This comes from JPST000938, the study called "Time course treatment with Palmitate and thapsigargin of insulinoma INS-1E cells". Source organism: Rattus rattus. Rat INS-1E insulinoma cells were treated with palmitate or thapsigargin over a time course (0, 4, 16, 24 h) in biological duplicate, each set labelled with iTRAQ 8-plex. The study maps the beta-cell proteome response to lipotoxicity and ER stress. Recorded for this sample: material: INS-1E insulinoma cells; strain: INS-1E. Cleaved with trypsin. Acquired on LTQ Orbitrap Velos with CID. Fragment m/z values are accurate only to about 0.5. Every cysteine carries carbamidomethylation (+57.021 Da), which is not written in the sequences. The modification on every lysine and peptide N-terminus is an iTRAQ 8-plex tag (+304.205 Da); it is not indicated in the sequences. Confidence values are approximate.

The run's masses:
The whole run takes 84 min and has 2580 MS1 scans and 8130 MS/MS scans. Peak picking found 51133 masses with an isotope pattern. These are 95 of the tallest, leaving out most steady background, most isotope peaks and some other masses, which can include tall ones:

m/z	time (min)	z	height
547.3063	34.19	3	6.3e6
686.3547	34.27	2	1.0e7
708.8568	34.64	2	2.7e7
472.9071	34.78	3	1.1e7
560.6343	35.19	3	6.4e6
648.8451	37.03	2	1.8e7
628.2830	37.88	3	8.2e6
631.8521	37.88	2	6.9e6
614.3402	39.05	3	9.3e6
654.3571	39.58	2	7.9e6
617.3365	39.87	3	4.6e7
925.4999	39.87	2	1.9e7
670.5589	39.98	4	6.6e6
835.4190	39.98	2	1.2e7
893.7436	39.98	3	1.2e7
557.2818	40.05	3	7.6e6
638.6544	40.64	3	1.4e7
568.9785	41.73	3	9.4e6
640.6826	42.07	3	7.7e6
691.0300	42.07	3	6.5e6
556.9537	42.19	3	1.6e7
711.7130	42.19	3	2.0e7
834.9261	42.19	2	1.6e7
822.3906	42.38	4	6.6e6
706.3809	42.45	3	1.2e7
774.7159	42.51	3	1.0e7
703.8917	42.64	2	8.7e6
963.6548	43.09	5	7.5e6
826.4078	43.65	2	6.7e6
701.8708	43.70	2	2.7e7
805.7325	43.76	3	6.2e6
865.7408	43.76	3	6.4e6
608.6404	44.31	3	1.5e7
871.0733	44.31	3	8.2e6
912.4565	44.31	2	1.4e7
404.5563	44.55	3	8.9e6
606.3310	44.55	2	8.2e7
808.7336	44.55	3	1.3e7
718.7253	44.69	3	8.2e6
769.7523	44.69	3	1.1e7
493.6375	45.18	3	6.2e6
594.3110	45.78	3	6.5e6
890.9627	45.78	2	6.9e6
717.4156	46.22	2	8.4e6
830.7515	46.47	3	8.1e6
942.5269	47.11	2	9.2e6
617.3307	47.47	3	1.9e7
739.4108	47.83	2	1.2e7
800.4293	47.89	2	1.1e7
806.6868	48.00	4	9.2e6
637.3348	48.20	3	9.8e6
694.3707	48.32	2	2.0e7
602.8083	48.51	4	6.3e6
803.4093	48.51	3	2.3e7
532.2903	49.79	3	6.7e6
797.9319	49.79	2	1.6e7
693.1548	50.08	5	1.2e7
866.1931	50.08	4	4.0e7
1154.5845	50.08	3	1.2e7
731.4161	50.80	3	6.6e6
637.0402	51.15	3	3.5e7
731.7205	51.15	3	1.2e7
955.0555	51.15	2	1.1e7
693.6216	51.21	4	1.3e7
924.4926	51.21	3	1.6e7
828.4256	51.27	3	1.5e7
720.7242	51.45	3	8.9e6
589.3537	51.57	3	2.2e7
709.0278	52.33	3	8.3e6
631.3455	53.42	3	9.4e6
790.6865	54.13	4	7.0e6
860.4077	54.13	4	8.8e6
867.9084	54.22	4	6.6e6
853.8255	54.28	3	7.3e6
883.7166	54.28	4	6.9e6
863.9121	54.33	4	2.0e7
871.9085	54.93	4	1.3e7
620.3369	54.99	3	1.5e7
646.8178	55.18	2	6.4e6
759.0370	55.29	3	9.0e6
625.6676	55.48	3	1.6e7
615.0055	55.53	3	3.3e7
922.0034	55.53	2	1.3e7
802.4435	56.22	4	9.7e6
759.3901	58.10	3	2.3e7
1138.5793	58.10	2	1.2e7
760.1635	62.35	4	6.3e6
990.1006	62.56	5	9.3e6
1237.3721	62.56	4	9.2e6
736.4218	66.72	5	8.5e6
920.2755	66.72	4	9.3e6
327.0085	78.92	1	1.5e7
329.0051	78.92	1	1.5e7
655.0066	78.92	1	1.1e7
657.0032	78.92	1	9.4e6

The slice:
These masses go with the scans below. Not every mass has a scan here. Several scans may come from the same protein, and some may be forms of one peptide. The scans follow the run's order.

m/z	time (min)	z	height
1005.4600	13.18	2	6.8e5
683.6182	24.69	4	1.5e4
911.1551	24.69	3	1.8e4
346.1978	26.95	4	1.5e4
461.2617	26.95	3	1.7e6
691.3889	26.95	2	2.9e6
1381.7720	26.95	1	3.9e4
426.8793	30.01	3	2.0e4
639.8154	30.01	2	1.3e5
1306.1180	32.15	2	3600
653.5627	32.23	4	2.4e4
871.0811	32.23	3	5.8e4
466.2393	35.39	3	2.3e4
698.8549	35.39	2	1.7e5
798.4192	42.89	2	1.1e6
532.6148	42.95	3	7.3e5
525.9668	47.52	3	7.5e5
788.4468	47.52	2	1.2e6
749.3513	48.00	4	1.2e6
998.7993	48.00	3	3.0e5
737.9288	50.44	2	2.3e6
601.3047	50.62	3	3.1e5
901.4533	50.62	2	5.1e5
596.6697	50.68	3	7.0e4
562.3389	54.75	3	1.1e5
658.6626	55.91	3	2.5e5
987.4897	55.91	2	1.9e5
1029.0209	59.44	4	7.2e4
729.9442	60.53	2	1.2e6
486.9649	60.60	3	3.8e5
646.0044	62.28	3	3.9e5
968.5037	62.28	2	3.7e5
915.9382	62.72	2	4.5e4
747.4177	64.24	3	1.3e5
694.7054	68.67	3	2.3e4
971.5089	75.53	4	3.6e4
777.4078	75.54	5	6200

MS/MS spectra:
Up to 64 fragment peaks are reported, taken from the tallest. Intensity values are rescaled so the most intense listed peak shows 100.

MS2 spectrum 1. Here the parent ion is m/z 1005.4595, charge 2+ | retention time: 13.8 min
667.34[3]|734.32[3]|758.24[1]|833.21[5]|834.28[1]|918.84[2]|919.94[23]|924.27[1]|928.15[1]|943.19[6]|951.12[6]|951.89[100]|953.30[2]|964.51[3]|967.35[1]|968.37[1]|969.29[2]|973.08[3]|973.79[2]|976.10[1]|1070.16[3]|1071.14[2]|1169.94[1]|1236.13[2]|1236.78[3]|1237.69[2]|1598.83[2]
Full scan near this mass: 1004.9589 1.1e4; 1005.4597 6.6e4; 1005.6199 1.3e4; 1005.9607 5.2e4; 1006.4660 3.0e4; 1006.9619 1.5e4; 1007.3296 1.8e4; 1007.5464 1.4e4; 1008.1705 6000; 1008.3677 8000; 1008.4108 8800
Marked peaks: nothing assigned
Putative IDs: unidentified

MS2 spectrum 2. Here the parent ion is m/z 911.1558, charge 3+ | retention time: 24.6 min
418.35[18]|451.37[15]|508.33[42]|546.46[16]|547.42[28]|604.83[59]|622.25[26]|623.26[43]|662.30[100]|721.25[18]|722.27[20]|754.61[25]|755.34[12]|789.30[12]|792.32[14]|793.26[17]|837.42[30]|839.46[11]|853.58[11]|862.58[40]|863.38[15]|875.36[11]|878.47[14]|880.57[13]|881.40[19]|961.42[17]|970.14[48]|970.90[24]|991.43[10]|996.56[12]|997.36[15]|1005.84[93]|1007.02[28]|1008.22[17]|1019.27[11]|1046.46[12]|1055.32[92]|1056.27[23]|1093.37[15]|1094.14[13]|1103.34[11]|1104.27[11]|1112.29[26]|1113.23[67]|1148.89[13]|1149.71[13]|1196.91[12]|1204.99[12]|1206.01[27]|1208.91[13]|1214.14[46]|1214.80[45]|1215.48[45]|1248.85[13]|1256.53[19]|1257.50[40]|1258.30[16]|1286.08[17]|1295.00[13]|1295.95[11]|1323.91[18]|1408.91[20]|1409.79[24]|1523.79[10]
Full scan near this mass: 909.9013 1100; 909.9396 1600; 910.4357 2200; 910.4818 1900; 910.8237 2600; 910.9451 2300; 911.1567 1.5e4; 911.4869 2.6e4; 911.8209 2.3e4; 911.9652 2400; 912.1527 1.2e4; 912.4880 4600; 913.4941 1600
Marked peaks: 451.37 is y(1) +K; 508.33 is y(2) +G; 622.25 is y(3) +N; 721.25 is y(4) +V; 792.32 is y(5) +A; 1408.91 is y(11); 1523.79 is y(12) +D; 418.35 is b(1) +I; 546.46 is b(2) +Q; 547.42 is b(4)(2+) +KD; 604.83 is b(5)(2+) +D; 1323.91 is b(6) +D; 662.30 is b(6)(2+); 755.34 is b(8)(2+) +GQ; 1005.84 is b(13)(2+); 1055.32 is b(14)(2+) +V
Putative IDs:
1. IQKDDDGQSESQAVNGK (99%)
From: Chromogranin-A (Chga, P10354, Rattus norvegicus)

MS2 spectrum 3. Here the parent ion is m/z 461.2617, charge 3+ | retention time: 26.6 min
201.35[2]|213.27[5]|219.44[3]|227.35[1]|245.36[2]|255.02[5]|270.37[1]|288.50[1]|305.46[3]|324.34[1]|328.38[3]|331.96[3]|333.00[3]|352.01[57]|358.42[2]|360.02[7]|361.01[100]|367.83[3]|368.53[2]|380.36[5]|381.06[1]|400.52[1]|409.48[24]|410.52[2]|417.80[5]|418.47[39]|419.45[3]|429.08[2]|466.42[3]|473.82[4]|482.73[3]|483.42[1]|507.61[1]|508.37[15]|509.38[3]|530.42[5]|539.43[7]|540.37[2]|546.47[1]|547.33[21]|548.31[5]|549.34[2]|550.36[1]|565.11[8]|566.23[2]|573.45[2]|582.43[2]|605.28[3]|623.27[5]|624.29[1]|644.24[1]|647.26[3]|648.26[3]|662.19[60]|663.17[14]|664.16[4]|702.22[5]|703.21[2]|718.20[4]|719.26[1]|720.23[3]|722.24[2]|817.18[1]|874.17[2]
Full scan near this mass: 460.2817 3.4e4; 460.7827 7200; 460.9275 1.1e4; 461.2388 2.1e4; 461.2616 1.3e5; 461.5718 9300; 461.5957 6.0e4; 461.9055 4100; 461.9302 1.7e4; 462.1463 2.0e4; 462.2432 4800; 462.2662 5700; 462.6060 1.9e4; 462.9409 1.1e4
Marked peaks: 508.37 is y(2) +GK; 623.27 is y(3) +D; 720.23 is y(4) +P; 361.01 is y(4)(2+); 418.47 is y(5)(2+) +D; 482.73 is y(6)(2+) +E; 547.33 is b(2) +LE; 662.19 is b(3) +D; 380.36 is b(4)(2+) +P; 605.28 is y(3)-H2O; 409.48 is y(5)-H2O(2+) or y(5)-NH3(2+); 509.38 is y(2) 13C; 548.31 is b(2) 13C; 624.29 is y(3) 13C; 663.17 is b(3) 13C
Putative IDs:
1. LEDPDGK (95%)
From: Erythroid transcription factor (Gata1, P43429, Rattus norvegicus) (or a close relative)

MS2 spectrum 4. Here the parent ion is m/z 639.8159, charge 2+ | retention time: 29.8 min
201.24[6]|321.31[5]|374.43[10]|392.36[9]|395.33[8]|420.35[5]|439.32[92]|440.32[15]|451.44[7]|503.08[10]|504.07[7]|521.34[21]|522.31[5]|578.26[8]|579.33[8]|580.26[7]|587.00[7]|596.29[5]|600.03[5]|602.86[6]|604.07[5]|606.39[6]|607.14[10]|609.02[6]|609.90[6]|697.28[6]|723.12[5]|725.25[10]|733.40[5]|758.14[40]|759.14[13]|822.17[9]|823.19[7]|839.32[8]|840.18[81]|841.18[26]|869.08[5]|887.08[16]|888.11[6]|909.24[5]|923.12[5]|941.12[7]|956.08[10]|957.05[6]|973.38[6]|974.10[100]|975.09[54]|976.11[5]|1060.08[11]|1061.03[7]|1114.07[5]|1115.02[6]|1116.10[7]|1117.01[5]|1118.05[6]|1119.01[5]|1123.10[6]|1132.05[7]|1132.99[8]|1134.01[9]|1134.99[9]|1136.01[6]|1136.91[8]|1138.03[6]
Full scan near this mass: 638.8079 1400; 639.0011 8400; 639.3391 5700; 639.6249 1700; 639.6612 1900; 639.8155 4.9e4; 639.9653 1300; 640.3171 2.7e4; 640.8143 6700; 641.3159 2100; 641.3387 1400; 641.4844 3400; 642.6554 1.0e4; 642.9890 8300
Marked peaks: 439.32 is y(3) +TYR; 758.14 is y(6) +GFD; 887.08 is y(7) +E; 392.36 is b(1) +S; 521.34 is b(2) +E; 578.26 is b(3) +G; 725.25 is b(4) +F; 840.18 is b(5) +D; 503.08 is b(2)-H2O; 822.17 is b(5)-H2O; 697.28 is a(4); 440.32 is y(3) 13C; 522.31 is b(2) 13C; 759.14 is y(6) 13C; 841.18 is b(5) 13C; 888.11 is y(7) 13C
Putative IDs:
1. SEGFDTYR (99%)
From: Proliferating cell nuclear antigen (Pcna, P04961, Rattus norvegicus)

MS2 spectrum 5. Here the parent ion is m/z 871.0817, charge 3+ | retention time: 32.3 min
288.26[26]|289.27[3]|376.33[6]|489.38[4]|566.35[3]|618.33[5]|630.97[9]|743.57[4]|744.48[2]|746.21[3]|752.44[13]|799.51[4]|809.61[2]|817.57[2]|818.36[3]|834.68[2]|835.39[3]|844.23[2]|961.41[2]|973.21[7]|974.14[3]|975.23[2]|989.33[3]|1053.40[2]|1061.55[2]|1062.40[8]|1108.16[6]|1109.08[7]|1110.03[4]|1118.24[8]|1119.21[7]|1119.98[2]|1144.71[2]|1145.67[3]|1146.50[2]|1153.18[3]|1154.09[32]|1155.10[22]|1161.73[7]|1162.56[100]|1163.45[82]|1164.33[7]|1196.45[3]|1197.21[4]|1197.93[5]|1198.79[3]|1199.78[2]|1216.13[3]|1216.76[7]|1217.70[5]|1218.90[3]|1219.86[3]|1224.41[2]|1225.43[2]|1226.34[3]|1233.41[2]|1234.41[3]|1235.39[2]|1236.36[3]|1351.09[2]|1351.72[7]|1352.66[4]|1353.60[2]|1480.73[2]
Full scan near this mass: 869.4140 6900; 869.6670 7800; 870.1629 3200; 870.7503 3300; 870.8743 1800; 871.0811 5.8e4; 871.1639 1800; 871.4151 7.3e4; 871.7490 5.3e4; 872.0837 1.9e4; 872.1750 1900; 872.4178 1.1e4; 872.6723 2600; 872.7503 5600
Marked peaks: 288.26 is y(2) +LR; 566.35 is y(10)(2+); 630.97 is y(11)(2+) +E; 752.44 is y(13)(2+) +QD; 376.33 is b(1) +A; 489.38 is b(2) +I; 618.33 is b(3) +E; 1351.72 is b(9); 1480.73 is b(10) +E; 961.41 is b(14)(2+); 1162.56 is b(18)(2+); 1352.66 is b(9) 13C
Putative IDs:
1. AIEQSCDQDENGNRTSVDLR (99%)
From: Syntaxin-2 (Stx2, P50279, Rattus norvegicus)

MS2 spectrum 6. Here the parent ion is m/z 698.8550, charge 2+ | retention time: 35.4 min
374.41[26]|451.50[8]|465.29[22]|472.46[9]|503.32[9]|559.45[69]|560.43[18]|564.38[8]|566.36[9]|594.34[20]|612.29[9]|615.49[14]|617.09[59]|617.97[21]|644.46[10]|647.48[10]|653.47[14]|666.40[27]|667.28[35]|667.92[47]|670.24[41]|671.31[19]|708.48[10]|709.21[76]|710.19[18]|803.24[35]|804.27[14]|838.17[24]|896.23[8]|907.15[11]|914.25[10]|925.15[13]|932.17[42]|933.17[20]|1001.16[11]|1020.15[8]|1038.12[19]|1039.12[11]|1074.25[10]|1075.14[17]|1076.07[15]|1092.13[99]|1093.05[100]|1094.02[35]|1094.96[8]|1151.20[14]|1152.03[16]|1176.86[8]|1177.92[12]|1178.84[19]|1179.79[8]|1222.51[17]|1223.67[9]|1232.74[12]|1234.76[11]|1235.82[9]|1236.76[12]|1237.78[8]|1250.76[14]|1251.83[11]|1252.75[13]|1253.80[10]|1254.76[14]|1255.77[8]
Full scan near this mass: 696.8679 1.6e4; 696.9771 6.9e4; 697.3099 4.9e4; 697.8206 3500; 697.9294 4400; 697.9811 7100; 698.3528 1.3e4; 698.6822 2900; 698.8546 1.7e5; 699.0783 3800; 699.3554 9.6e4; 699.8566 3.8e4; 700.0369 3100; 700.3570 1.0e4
Marked peaks: 559.45 is y(5); 803.24 is y(7) +DE; 932.17 is y(8) +E; 465.29 is b(1) +C; 594.34 is b(2) +E; 709.21 is b(3) +D; 838.17 is b(4) +E; 925.15 is b(5) +S; 1222.51 is b(8) +LLA; 560.43 is y(5) 13C; 710.19 is b(3) 13C; 804.27 is y(7) 13C; 933.17 is y(8) 13C; 1223.67 is b(8) 13C
Putative IDs:
1. CEDESLLAR (99%)
From: Histone-lysine N-methyltransferase, H3 lysine-36 specific (Nsd1, A0A8I6AMN8, Rattus norvegicus)

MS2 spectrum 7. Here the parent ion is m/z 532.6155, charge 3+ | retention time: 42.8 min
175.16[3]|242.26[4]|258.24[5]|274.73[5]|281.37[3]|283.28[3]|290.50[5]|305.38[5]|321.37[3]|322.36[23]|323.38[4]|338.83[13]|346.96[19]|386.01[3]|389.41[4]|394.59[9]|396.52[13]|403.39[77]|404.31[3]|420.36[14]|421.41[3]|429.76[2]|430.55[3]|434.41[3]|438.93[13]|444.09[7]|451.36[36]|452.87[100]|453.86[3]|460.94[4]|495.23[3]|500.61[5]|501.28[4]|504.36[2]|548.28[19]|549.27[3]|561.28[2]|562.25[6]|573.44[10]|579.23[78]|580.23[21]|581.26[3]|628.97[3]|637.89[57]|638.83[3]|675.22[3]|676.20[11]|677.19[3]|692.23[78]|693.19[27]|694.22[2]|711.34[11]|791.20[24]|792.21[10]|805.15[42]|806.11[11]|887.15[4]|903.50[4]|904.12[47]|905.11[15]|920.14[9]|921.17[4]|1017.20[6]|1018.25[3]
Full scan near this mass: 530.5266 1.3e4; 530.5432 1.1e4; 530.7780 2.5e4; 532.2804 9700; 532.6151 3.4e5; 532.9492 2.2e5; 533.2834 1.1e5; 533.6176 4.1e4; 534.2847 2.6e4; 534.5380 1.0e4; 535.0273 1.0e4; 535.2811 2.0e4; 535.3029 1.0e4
Marked peaks: 175.16 is y(1) +R; 451.36 is y(3) +EF; 579.23 is y(4) +Q; 692.23 is y(5) +I; 346.96 is y(5)(2+); 791.20 is y(6) +V; 396.52 is y(6)(2+); 460.94 is y(7)(2+) +E; 420.36 is b(1) +D; 548.28 is b(2) +Q; 676.20 is b(3) +Q; 338.83 is b(3)(2+); 805.15 is b(4) +E; 403.39 is b(4)(2+); 452.87 is b(5)(2+) +V; 573.44 is b(7)(2+) +IQ; 637.89 is b(8)(2+) +E; 711.34 is b(9)(2+) +F; 561.28 is y(4)-H2O; 562.25 is y(4)-NH3; 421.41 is b(1) 13C; 549.27 is b(2) 13C; 580.23 is y(4) 13C; 677.19 is b(3) 13C; 693.19 is y(5) 13C; 792.21 is y(6) 13C; 806.11 is b(4) 13C
Putative IDs:
1. DQQEVIQEFR (99%)
From: RNA helicase (Dhx58, D3ZD46, Rattus norvegicus)

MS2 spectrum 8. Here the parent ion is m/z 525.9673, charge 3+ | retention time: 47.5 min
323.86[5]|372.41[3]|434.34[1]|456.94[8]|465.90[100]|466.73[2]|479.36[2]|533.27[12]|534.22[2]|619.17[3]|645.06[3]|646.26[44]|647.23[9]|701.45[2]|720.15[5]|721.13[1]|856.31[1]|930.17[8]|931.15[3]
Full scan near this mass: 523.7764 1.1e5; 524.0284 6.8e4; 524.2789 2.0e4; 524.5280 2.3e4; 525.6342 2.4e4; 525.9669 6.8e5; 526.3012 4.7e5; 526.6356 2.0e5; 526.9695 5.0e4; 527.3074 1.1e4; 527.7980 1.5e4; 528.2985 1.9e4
Marked peaks: 619.17 is y(5); 720.15 is y(6) +T; 930.17 is y(8) +PI; 465.90 is y(8)(2+); 533.27 is b(2) +EV; 646.26 is b(3) +I; 856.31 is b(5) +PI; 479.36 is b(6)(2+) +T; 645.06 is b(9)(2+) +DSE; 456.94 is y(8)-H2O(2+) or y(8)-NH3(2+); 534.22 is b(2) 13C; 647.23 is b(3) 13C; 721.13 is y(6) 13C; 931.15 is y(8) 13C
Putative IDs:
1. EVIPITDSELR (99%)
From: RCG23322, isoform CRA_a (Ppp4r3b, A6JQA6, Rattus norvegicus)

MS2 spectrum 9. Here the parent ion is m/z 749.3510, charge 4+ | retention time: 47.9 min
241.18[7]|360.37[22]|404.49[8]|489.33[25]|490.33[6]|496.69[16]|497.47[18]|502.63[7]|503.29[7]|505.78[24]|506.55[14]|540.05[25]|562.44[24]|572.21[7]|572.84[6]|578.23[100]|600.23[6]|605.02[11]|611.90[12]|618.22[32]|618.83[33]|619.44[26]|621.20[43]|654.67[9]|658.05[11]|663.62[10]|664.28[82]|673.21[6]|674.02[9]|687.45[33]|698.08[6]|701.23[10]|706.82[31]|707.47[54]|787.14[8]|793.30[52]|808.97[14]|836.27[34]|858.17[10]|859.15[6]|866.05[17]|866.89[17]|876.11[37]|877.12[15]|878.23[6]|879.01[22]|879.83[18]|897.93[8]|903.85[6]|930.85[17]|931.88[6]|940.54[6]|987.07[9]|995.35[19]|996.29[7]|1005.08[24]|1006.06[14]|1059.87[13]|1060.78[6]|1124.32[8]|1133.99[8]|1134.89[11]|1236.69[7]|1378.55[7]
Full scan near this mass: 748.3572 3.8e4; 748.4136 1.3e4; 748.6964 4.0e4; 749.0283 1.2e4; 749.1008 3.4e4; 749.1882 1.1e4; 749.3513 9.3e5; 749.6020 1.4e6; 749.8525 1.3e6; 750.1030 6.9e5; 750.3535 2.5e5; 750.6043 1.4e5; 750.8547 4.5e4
Marked peaks: 360.37 is y(3) +GQR; 489.33 is y(4) +E; 618.22 is y(5) +E; 876.11 is y(7) +EE; 503.29 is y(8)(2+) +E; 1378.55 is y(11) +DEE; 404.49 is b(1) +V; 505.78 is b(6)(2+); 562.44 is b(7)(2+) +L; 1236.69 is b(8) +I; 618.83 is b(8)(2+); 687.45 is b(9)(2+) +H; 808.97 is b(11)(2+) +DQ; 866.89 is b(12)(2+) +D; 578.23 is b(12)(3+); 930.85 is b(13)(2+) +E; 621.20 is b(13)(3+); 995.35 is b(14)(2+) +E; 664.28 is b(14)(3+); 1059.87 is b(15)(2+) +E; 707.47 is b(15)(3+); 793.30 is b(17)(3+) +EE; 836.27 is b(18)(3+) +E; 600.23 is y(5)-H2O; 490.33 is y(4) 13C; 877.12 is y(7) 13C
Putative IDs:
1. VTSFRDLIHDQDEEEEEEEGQR (99%)
From: NSFL1 cofactor p47 (Nsfl1c, O35987, Rattus norvegicus)

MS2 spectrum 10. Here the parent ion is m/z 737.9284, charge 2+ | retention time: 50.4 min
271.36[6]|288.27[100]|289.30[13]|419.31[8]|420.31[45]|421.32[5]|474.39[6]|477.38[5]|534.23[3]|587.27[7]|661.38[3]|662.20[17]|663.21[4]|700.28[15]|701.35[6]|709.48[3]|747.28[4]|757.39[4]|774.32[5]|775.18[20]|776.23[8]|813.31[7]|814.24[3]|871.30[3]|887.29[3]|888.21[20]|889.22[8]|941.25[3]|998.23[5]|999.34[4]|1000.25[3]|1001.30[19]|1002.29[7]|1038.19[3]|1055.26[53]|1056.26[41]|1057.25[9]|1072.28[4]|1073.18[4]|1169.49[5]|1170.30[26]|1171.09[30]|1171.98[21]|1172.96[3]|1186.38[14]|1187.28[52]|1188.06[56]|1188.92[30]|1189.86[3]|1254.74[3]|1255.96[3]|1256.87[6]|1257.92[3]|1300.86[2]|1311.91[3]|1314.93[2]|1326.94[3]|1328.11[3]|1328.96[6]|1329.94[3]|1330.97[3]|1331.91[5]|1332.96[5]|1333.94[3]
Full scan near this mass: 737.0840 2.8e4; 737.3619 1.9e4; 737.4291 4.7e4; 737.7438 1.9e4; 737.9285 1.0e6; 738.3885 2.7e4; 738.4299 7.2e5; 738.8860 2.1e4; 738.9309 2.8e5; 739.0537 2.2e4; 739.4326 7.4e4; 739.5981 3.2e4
Marked peaks: 288.27 is y(2) +LR; 420.31 is b(1) +D; 661.38 is b(3) +QL; 1300.86 is b(9); 271.36 is y(2)-NH3; 757.39 is b(4)-NH3; 421.32 is b(1) 13C
Putative IDs:
1. DQLLLGDQLR (70%)
2. DQLLLGQDLR (10%)
The order of two neighbouring residues is in doubt.
From: Trifunctional enzyme subunit beta, mitochondrial (Hadhb, A0A0G2K330, Rattus norvegicus), if the peptide is right

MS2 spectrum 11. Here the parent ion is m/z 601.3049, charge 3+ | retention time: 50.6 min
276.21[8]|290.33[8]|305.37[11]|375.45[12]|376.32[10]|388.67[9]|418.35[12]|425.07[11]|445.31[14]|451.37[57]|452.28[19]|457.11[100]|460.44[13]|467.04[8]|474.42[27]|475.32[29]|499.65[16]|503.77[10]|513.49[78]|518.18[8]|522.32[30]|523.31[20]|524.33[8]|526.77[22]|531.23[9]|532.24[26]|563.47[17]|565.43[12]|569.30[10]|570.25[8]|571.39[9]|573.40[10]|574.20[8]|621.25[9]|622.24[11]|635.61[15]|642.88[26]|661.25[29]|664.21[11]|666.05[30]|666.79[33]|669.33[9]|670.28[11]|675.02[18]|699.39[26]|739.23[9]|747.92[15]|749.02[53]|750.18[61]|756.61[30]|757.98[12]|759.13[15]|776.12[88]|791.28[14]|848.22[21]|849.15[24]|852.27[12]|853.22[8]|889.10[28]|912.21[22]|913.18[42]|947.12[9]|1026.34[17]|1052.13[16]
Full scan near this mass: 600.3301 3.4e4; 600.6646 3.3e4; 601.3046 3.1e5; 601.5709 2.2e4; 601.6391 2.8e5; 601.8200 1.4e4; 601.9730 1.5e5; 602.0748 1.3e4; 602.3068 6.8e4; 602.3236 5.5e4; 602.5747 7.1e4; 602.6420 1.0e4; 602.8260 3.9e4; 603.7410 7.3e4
Marked peaks: 532.24 is y(4); 661.25 is y(5) +E; 776.12 is y(6) +D; 388.67 is y(6)(2+); 889.10 is y(7) +I; 445.31 is y(7)(2+); 1052.13 is y(8) +Y; 526.77 is y(8)(2+); 664.21 is y(10)(2+) +FQ; 475.32 is b(2) +AV; 622.24 is b(3) +F; 750.18 is b(4) +Q; 913.18 is b(5) +Y; 1026.34 is b(6) +I; 513.49 is b(6)(2+); 571.39 is b(7)(2+) +D; 635.61 is b(8)(2+) +E; 457.11 is b(2)-H2O or b(5)(2+)
Putative IDs:
1. AVFQYIDENQDR (99%)
From: Cytosolic non-specific dipeptidase (Cndp2, Q6Q0N1, Rattus norvegicus)

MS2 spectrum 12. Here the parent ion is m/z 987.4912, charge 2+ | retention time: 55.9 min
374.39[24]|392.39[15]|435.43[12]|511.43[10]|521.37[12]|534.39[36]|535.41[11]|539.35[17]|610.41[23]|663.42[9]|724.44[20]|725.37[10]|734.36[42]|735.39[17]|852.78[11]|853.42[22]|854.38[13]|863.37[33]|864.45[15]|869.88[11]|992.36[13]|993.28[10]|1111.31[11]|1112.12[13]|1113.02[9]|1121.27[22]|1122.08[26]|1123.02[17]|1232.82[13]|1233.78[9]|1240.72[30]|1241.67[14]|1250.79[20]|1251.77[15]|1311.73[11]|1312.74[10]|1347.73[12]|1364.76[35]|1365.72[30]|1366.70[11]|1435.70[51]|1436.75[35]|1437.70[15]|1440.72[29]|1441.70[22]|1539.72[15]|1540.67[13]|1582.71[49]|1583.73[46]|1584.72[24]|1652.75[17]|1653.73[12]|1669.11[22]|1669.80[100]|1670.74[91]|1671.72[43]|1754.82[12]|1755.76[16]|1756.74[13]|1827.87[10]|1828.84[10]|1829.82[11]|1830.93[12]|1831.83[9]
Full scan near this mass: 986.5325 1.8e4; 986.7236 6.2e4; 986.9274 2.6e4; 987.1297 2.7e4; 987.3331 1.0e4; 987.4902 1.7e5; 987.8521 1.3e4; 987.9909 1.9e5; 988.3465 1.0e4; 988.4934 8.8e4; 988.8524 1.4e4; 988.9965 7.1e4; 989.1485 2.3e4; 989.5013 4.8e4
Marked peaks: 435.43 is y(3) +FLR; 534.39 is y(4) +V; 663.42 is y(5) +E; 734.36 is y(6) +A; 863.37 is y(7) +E; 992.36 is y(8) +E; 1250.79 is y(10) +EE; 1364.76 is y(11) +N; 1435.70 is y(12) +A; 1582.71 is y(13) +F; 392.39 is b(1) +S; 539.35 is b(2) +F; 610.41 is b(3) +A; 724.44 is b(4) +N; 853.42 is b(5) +E; 1240.72 is b(8) +EEE; 1311.73 is b(9) +A; 1440.72 is b(10) +E; 1539.72 is b(11) +V; 1347.73 is y(11)-NH3; 521.37 is b(2)-H2O; 1669.80 is b(12)-NH3; 511.43 is a(2); 535.41 is y(4) 13C; 725.37 is b(4) 13C; 735.39 is y(6) 13C; 854.38 is b(5) 13C; 864.45 is y(7) 13C; 993.28 is y(8) 13C; 1241.67 is b(8) 13C; 1251.77 is y(10) 13C; 1312.74 is b(9) 13C; 1365.72 is y(11) 13C; 1436.75 is y(12) 13C; 1441.70 is b(10) 13C; 1540.67 is b(11) 13C; 1583.73 is y(13) 13C; 1670.74 is b(12)-NH3 13C
Putative IDs:
1. SFANEEEEAEVFLR (99%)
From: ABC-type oligopeptide transporter ABCB9 (Abcb9, Q9QYJ4, Rattus norvegicus)

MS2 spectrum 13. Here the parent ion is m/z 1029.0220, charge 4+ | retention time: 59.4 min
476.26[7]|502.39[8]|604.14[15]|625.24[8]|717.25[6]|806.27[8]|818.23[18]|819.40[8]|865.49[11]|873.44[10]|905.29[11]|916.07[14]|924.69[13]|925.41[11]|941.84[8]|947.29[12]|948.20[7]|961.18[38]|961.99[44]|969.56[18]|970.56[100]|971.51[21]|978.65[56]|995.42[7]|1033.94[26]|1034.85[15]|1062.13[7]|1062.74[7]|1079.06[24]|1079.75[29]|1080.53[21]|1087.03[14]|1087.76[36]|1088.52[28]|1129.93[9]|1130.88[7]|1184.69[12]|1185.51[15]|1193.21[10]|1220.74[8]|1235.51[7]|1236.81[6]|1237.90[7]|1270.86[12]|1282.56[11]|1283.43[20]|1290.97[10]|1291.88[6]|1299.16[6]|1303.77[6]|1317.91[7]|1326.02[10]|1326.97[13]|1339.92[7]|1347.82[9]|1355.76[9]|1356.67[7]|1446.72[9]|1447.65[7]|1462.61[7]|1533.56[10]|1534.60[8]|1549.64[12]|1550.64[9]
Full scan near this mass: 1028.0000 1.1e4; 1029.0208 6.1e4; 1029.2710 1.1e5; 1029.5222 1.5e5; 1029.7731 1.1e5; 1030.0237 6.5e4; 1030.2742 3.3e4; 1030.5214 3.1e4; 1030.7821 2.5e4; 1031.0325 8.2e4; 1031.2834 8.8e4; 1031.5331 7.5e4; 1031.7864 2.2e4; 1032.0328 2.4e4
Marked peaks: 476.26 is y(4); 604.14 is y(5) +Q; 717.25 is y(6) +L; 818.23 is y(7) +T; 947.29 is y(8) +E; 1462.61 is y(12); 1549.64 is y(13) +S; 873.44 is y(15)(2+) +PV; 995.42 is y(17)(2+) +PM[Oxidation]; 1087.76 is y(19)(2+) +PS; 1303.77 is y(20)(2+) +K; 806.27 is b(4); 905.29 is b(5) +V; 970.56 is b(12)(2+); 1062.74 is b(14)(2+) +PS; 1184.69 is b(16)(2+) +PM[Oxidation]; 1282.56 is b(18)(2+) +PV; 1326.02 is b(19)(2+) +S; 1220.74 is b(8) or y(10); 819.40 is y(7) 13C; 948.20 is y(8) 13C; 1550.64 is y(13) 13C
Putative IDs:
1. CVLEVISDSLSKPSPM[Oxidation]PVSP[Oxidation]ECLETLQGDER (45%)
2. CVLEVISDSLSKPSP[Oxidation]MPVSP[Oxidation]ECLETLQGDER (10%)
3. CVLEVISDSLSKPSPM[Oxidation]P[Oxidation]VSPECLETLQGDER (10%)
The peaks do not settle the modification site.
From: Chromogranin-A (Chga, P10354, Rattus norvegicus), if the peptide is right

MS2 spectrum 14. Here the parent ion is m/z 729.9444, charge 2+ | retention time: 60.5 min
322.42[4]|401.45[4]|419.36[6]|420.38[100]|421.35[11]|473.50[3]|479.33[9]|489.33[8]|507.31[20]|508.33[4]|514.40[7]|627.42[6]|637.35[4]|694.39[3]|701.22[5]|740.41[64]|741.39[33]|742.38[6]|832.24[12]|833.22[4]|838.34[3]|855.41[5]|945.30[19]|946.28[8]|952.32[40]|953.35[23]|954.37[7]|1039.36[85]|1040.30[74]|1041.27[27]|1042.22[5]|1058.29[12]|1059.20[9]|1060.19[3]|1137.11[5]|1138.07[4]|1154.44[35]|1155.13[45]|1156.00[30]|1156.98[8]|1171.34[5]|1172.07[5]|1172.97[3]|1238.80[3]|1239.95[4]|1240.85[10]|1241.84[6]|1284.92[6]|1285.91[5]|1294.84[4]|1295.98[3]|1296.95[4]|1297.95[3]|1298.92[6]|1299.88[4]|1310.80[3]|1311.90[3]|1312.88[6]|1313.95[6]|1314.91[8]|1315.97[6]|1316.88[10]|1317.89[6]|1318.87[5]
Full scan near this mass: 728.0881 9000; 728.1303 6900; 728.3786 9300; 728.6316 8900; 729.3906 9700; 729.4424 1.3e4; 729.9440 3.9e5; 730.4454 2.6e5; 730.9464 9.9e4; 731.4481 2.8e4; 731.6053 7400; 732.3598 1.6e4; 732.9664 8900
Marked peaks: 627.42 is y(5); 740.41 is y(6) +L; 855.41 is y(7) +D; 952.32 is y(8) +P; 1039.36 is y(9) +S; 507.31 is b(2) +DS; 832.24 is b(5) +PDL; 945.30 is b(6) +L; 1058.29 is b(7) +L; 1171.34 is b(8) +L; 838.34 is y(7)-NH3; 701.22 is b(4)-H2O; 479.33 is a(2); 508.33 is b(2) 13C; 741.39 is y(6) 13C; 833.22 is b(5) 13C; 946.28 is b(6) 13C; 953.35 is y(8) 13C; 1059.20 is b(7) 13C
Putative IDs:
1. DSPDLLLLLR (99%)
From: Negative elongation factor complex member B (Nelfb, D4ACV0, Rattus norvegicus)

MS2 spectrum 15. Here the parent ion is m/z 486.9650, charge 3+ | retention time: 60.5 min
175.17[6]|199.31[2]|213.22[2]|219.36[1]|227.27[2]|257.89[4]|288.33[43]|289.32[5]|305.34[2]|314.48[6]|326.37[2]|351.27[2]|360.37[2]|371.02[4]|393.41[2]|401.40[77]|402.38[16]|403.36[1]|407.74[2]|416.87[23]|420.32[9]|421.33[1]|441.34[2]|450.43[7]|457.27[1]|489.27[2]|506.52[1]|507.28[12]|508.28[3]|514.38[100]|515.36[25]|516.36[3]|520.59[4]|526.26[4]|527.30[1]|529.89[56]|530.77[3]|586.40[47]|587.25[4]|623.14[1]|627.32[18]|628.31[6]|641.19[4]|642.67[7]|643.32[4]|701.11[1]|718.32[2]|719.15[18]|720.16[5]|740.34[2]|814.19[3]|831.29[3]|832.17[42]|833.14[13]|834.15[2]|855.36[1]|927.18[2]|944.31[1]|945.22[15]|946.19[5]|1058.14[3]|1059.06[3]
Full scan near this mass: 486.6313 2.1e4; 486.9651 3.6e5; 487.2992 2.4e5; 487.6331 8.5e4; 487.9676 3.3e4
Same neutral mass as scan 14, at another charge and at about the same time. Recurring here: scan 14's b(2), b(5) and y(5).
Marked peaks: 175.17 is y(1) +R; 288.33 is y(2) +L; 401.40 is y(3) +L; 514.38 is y(4) +L; 257.89 is y(4)(2+); 627.32 is y(5) +L; 314.48 is y(5)(2+); 371.02 is y(6)(2+) +L; 520.59 is y(9)(2+) +SPD; 420.32 is b(1) +D; 507.28 is b(2) +S; 719.15 is b(4) +PD; 832.17 is b(5) +L; 416.87 is b(5)(2+); 529.89 is b(7)(2+) +LL; 586.40 is b(8)(2+) +L; 489.27 is b(2)-H2O; 407.74 is b(5)-H2O(2+); 402.38 is y(3) 13C; 421.33 is b(1) 13C; 508.28 is b(2) 13C; 515.36 is y(4) 13C; 628.31 is y(5) 13C; 720.16 is b(4) 13C; 833.14 is b(5) 13C
Putative IDs:
1. DSPDLLLLLR (99%)
From: Negative elongation factor complex member B (Nelfb, D4ACV0, Rattus norvegicus)

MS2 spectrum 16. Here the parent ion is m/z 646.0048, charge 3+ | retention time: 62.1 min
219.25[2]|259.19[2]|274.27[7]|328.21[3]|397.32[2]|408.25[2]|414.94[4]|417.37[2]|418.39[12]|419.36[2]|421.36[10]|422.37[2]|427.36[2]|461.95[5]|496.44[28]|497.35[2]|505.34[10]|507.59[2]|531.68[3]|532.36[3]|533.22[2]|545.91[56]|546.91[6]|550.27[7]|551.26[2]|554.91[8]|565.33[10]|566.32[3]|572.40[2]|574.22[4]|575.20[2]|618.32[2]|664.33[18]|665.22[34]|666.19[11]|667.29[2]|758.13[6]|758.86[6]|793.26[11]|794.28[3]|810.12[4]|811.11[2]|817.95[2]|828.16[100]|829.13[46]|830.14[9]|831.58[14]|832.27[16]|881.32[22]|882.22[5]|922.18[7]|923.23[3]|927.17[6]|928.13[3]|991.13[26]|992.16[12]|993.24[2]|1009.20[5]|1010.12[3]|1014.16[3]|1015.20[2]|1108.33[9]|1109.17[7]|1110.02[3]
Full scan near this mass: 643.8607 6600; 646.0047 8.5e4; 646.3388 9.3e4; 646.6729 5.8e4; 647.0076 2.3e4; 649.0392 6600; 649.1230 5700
Marked peaks: 274.27 is y(2) +VR; 421.36 is y(3) +F; 550.27 is y(4) +E; 665.22 is y(5) +D; 828.16 is y(6) +Y; 572.40 is y(9)(2+) +ESV; 418.39 is b(1) +I; 565.33 is b(2) +F; 664.33 is b(3) +V; 793.26 is b(4) +E; 505.34 is b(6)(2+) +ES; 1108.33 is b(7) +V; 554.91 is b(7)(2+); 832.27 is b(11)(2+); 881.32 is b(12)(2+) +V; 496.44 is b(6)-H2O(2+); 545.91 is b(7)-H2O(2+); 419.36 is b(1) 13C; 422.37 is y(3) 13C; 551.26 is y(4) 13C; 566.32 is b(2) 13C; 666.19 is y(5) 13C; 794.28 is b(4) 13C; 829.13 is y(6) 13C; 1109.17 is b(7) 13C
Putative IDs:
1. IFVEESVYDEFVR (99%)
From: Aldehyde dehydrogenase 1A1 (Aldh1a1, P51647, Rattus norvegicus)

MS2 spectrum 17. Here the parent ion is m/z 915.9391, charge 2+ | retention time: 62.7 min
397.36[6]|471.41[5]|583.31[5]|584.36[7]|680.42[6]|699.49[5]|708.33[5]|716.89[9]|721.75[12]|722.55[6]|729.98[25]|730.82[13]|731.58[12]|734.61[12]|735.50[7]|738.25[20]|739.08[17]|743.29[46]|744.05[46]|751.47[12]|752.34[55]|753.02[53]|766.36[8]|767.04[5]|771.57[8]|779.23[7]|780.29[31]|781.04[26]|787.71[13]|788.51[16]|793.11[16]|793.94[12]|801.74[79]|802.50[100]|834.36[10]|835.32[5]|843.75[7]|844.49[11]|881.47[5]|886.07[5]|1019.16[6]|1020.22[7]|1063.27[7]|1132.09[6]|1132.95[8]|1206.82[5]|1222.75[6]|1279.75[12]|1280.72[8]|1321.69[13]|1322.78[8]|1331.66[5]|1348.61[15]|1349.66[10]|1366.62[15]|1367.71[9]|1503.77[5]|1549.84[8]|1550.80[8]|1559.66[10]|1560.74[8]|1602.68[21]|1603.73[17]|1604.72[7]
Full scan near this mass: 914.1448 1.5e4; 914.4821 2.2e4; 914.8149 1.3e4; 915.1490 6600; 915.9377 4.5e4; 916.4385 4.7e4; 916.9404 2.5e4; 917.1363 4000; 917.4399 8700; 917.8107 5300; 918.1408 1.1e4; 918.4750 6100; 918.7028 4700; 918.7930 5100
Marked peaks: nothing assigned
Putative IDs: no peptide assigned

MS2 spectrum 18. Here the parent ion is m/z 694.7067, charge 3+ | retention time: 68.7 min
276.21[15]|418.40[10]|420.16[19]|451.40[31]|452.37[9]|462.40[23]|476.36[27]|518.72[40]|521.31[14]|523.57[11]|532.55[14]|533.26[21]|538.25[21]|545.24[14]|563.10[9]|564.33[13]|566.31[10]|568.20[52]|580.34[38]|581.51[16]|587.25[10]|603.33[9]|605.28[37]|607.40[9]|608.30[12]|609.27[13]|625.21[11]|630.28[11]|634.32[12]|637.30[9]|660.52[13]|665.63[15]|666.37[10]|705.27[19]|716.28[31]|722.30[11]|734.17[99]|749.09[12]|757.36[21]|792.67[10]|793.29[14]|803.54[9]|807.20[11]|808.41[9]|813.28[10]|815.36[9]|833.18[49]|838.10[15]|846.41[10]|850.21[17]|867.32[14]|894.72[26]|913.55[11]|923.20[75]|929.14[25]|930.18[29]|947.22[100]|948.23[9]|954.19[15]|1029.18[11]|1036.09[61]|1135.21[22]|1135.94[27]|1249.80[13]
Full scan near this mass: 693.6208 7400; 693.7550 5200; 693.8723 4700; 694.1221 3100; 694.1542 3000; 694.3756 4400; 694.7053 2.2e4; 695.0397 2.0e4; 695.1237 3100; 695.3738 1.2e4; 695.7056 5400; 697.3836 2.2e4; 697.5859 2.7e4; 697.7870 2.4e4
Marked peaks: 605.28 is y(5); 734.17 is y(6) +E; 833.18 is y(7) +V; 947.22 is y(8) +N; 523.57 is y(9)(2+) +V; 580.34 is y(10)(2+) +L; 420.16 is b(1) +D; 533.26 is b(2) +I; 634.32 is b(3) +T; 705.27 is b(4) +A; 923.20 is b(5) +W[Dioxidation]; 518.72 is b(6)(2+) +L; 568.20 is b(7)(2+) +V; 625.21 is b(8)(2+) +N; 587.25 is y(5)-H2O; 948.23 is y(8) 13C
Putative IDs:
1. DITAW[Dioxidation]LVNVEESLTR (90%)
From: Spectrin repeat containing nuclear envelope protein 1 (Syne1, A0ABK0LEP2, Rattus norvegicus)

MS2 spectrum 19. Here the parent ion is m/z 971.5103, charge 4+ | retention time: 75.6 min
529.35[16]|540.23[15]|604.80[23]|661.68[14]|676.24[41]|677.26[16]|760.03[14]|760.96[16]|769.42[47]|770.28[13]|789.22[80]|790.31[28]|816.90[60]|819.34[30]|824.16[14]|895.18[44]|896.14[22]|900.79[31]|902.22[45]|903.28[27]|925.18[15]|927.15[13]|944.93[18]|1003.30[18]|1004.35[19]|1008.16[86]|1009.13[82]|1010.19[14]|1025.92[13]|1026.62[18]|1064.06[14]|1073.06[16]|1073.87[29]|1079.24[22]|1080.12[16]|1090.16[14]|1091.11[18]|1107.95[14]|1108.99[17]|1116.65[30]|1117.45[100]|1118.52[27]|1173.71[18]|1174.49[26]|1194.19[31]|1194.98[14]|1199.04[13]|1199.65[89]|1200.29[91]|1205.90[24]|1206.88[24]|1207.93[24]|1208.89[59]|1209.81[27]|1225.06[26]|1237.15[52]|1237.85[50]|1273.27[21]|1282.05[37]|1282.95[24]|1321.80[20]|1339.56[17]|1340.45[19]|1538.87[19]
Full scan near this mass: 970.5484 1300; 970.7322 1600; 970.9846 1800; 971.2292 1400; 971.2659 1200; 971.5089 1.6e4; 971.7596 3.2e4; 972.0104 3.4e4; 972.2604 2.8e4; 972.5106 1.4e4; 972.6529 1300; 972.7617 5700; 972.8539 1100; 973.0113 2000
Marked peaks: 529.35 is y(4); 676.24 is y(5) +M[Oxidation]; 789.22 is y(6) +I; 902.22 is y(7) +L; 1003.30 is y(8) +T; 819.34 is y(11)(2+) +KDS; 900.79 is y(12)(2+) +Y; 1073.87 is y(15)(2+) +EES; 1117.45 is y(16)(2+) +S; 1173.71 is y(17)(2+) +L; 1282.05 is y(19)(2+) +DT; 824.16 is b(5); 895.18 is b(6) +A; 1008.16 is b(7) +I; 1079.24 is b(8) +A; 1339.56 is b(19)(2+); 677.26 is y(5) 13C; 790.31 is y(6) 13C; 896.14 is b(6) 13C; 903.28 is y(7) 13C; 1080.12 is b(8) 13C
Putative IDs:
1. AAFDDAIAELDTLSEESYKDSTLIM[Oxidation]QLLR (99%)
From: 14-3-3 protein epsilon (Ywhae, P62260, Rattus norvegicus)

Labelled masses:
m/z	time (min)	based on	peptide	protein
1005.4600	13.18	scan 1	unlabelled	-
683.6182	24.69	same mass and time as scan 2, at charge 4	IQKDDDGQSESQAVNGK	Chga
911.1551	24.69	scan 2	IQKDDDGQSESQAVNGK	Chga
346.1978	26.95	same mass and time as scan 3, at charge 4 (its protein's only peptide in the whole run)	LEDPDGK	Gata1 (or a close relative) (rests on one peptide)
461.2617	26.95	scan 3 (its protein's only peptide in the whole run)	LEDPDGK	Gata1 (or a close relative) (rests on one peptide)
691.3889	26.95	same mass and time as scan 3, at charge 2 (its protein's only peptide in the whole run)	LEDPDGK	Gata1 (or a close relative) (rests on one peptide)
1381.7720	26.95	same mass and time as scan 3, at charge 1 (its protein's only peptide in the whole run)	LEDPDGK	Gata1 (or a close relative) (rests on one peptide)
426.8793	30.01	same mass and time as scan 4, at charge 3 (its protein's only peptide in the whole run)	SEGFDTYR	Pcna (rests on one peptide)
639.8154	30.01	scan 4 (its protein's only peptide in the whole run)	SEGFDTYR	Pcna (rests on one peptide)
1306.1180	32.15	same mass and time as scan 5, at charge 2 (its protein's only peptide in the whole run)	AIEQSCDQDENGNRTSVDLR	Stx2 (rests on one peptide)
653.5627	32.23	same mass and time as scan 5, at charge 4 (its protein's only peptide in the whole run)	AIEQSCDQDENGNRTSVDLR	Stx2 (rests on one peptide)
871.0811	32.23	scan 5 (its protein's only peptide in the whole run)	AIEQSCDQDENGNRTSVDLR	Stx2 (rests on one peptide)
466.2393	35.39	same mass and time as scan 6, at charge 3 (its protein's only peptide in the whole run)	CEDESLLAR	Nsd1 (rests on one peptide)
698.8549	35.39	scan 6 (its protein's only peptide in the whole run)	CEDESLLAR	Nsd1 (rests on one peptide)
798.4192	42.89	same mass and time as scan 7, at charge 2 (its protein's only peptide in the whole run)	DQQEVIQEFR	Dhx58 (rests on one peptide)
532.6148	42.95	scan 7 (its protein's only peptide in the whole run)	DQQEVIQEFR	Dhx58 (rests on one peptide)
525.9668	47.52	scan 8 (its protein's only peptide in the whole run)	EVIPITDSELR	Ppp4r3b (rests on one peptide)
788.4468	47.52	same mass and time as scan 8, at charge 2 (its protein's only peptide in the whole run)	EVIPITDSELR	Ppp4r3b (rests on one peptide)
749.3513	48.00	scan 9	VTSFRDLIHDQDEEEEEEEGQR	Nsfl1c
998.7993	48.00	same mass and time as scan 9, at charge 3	VTSFRDLIHDQDEEEEEEEGQR	Nsfl1c
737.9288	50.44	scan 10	DQLLLGDQLR (uncertain)	Hadhb, if the peptide is right
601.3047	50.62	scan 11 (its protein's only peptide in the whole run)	AVFQYIDENQDR	Cndp2 (rests on one peptide)
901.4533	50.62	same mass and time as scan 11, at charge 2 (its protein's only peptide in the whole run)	AVFQYIDENQDR	Cndp2 (rests on one peptide)
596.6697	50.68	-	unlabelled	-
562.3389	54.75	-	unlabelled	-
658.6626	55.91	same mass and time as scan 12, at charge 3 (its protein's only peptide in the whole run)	SFANEEEEAEVFLR	Abcb9 (rests on one peptide)
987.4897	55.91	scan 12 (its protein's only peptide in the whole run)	SFANEEEEAEVFLR	Abcb9 (rests on one peptide)
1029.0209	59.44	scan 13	CVLEVISDSLSKPSPM[Oxidation]PVSP[Oxidation]ECLETLQGDER (only a guess)	Chga, if the peptide is right
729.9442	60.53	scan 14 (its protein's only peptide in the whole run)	DSPDLLLLLR	Nelfb (rests on one peptide)
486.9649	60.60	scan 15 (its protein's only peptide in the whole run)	DSPDLLLLLR	Nelfb (rests on one peptide)
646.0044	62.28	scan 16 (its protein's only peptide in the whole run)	IFVEESVYDEFVR	Aldh1a1 (rests on one peptide)
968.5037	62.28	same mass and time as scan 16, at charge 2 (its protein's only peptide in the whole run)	IFVEESVYDEFVR	Aldh1a1 (rests on one peptide)
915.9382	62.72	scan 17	unlabelled	-
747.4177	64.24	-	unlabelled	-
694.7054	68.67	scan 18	DITAW[Dioxidation]LVNVEESLTR	Syne1
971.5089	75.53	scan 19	AAFDDAIAELDTLSEESYKDSTLIM[Oxidation]QLLR	Ywhae
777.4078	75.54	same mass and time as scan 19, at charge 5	AAFDDAIAELDTLSEESYKDSTLIM[Oxidation]QLLR	Ywhae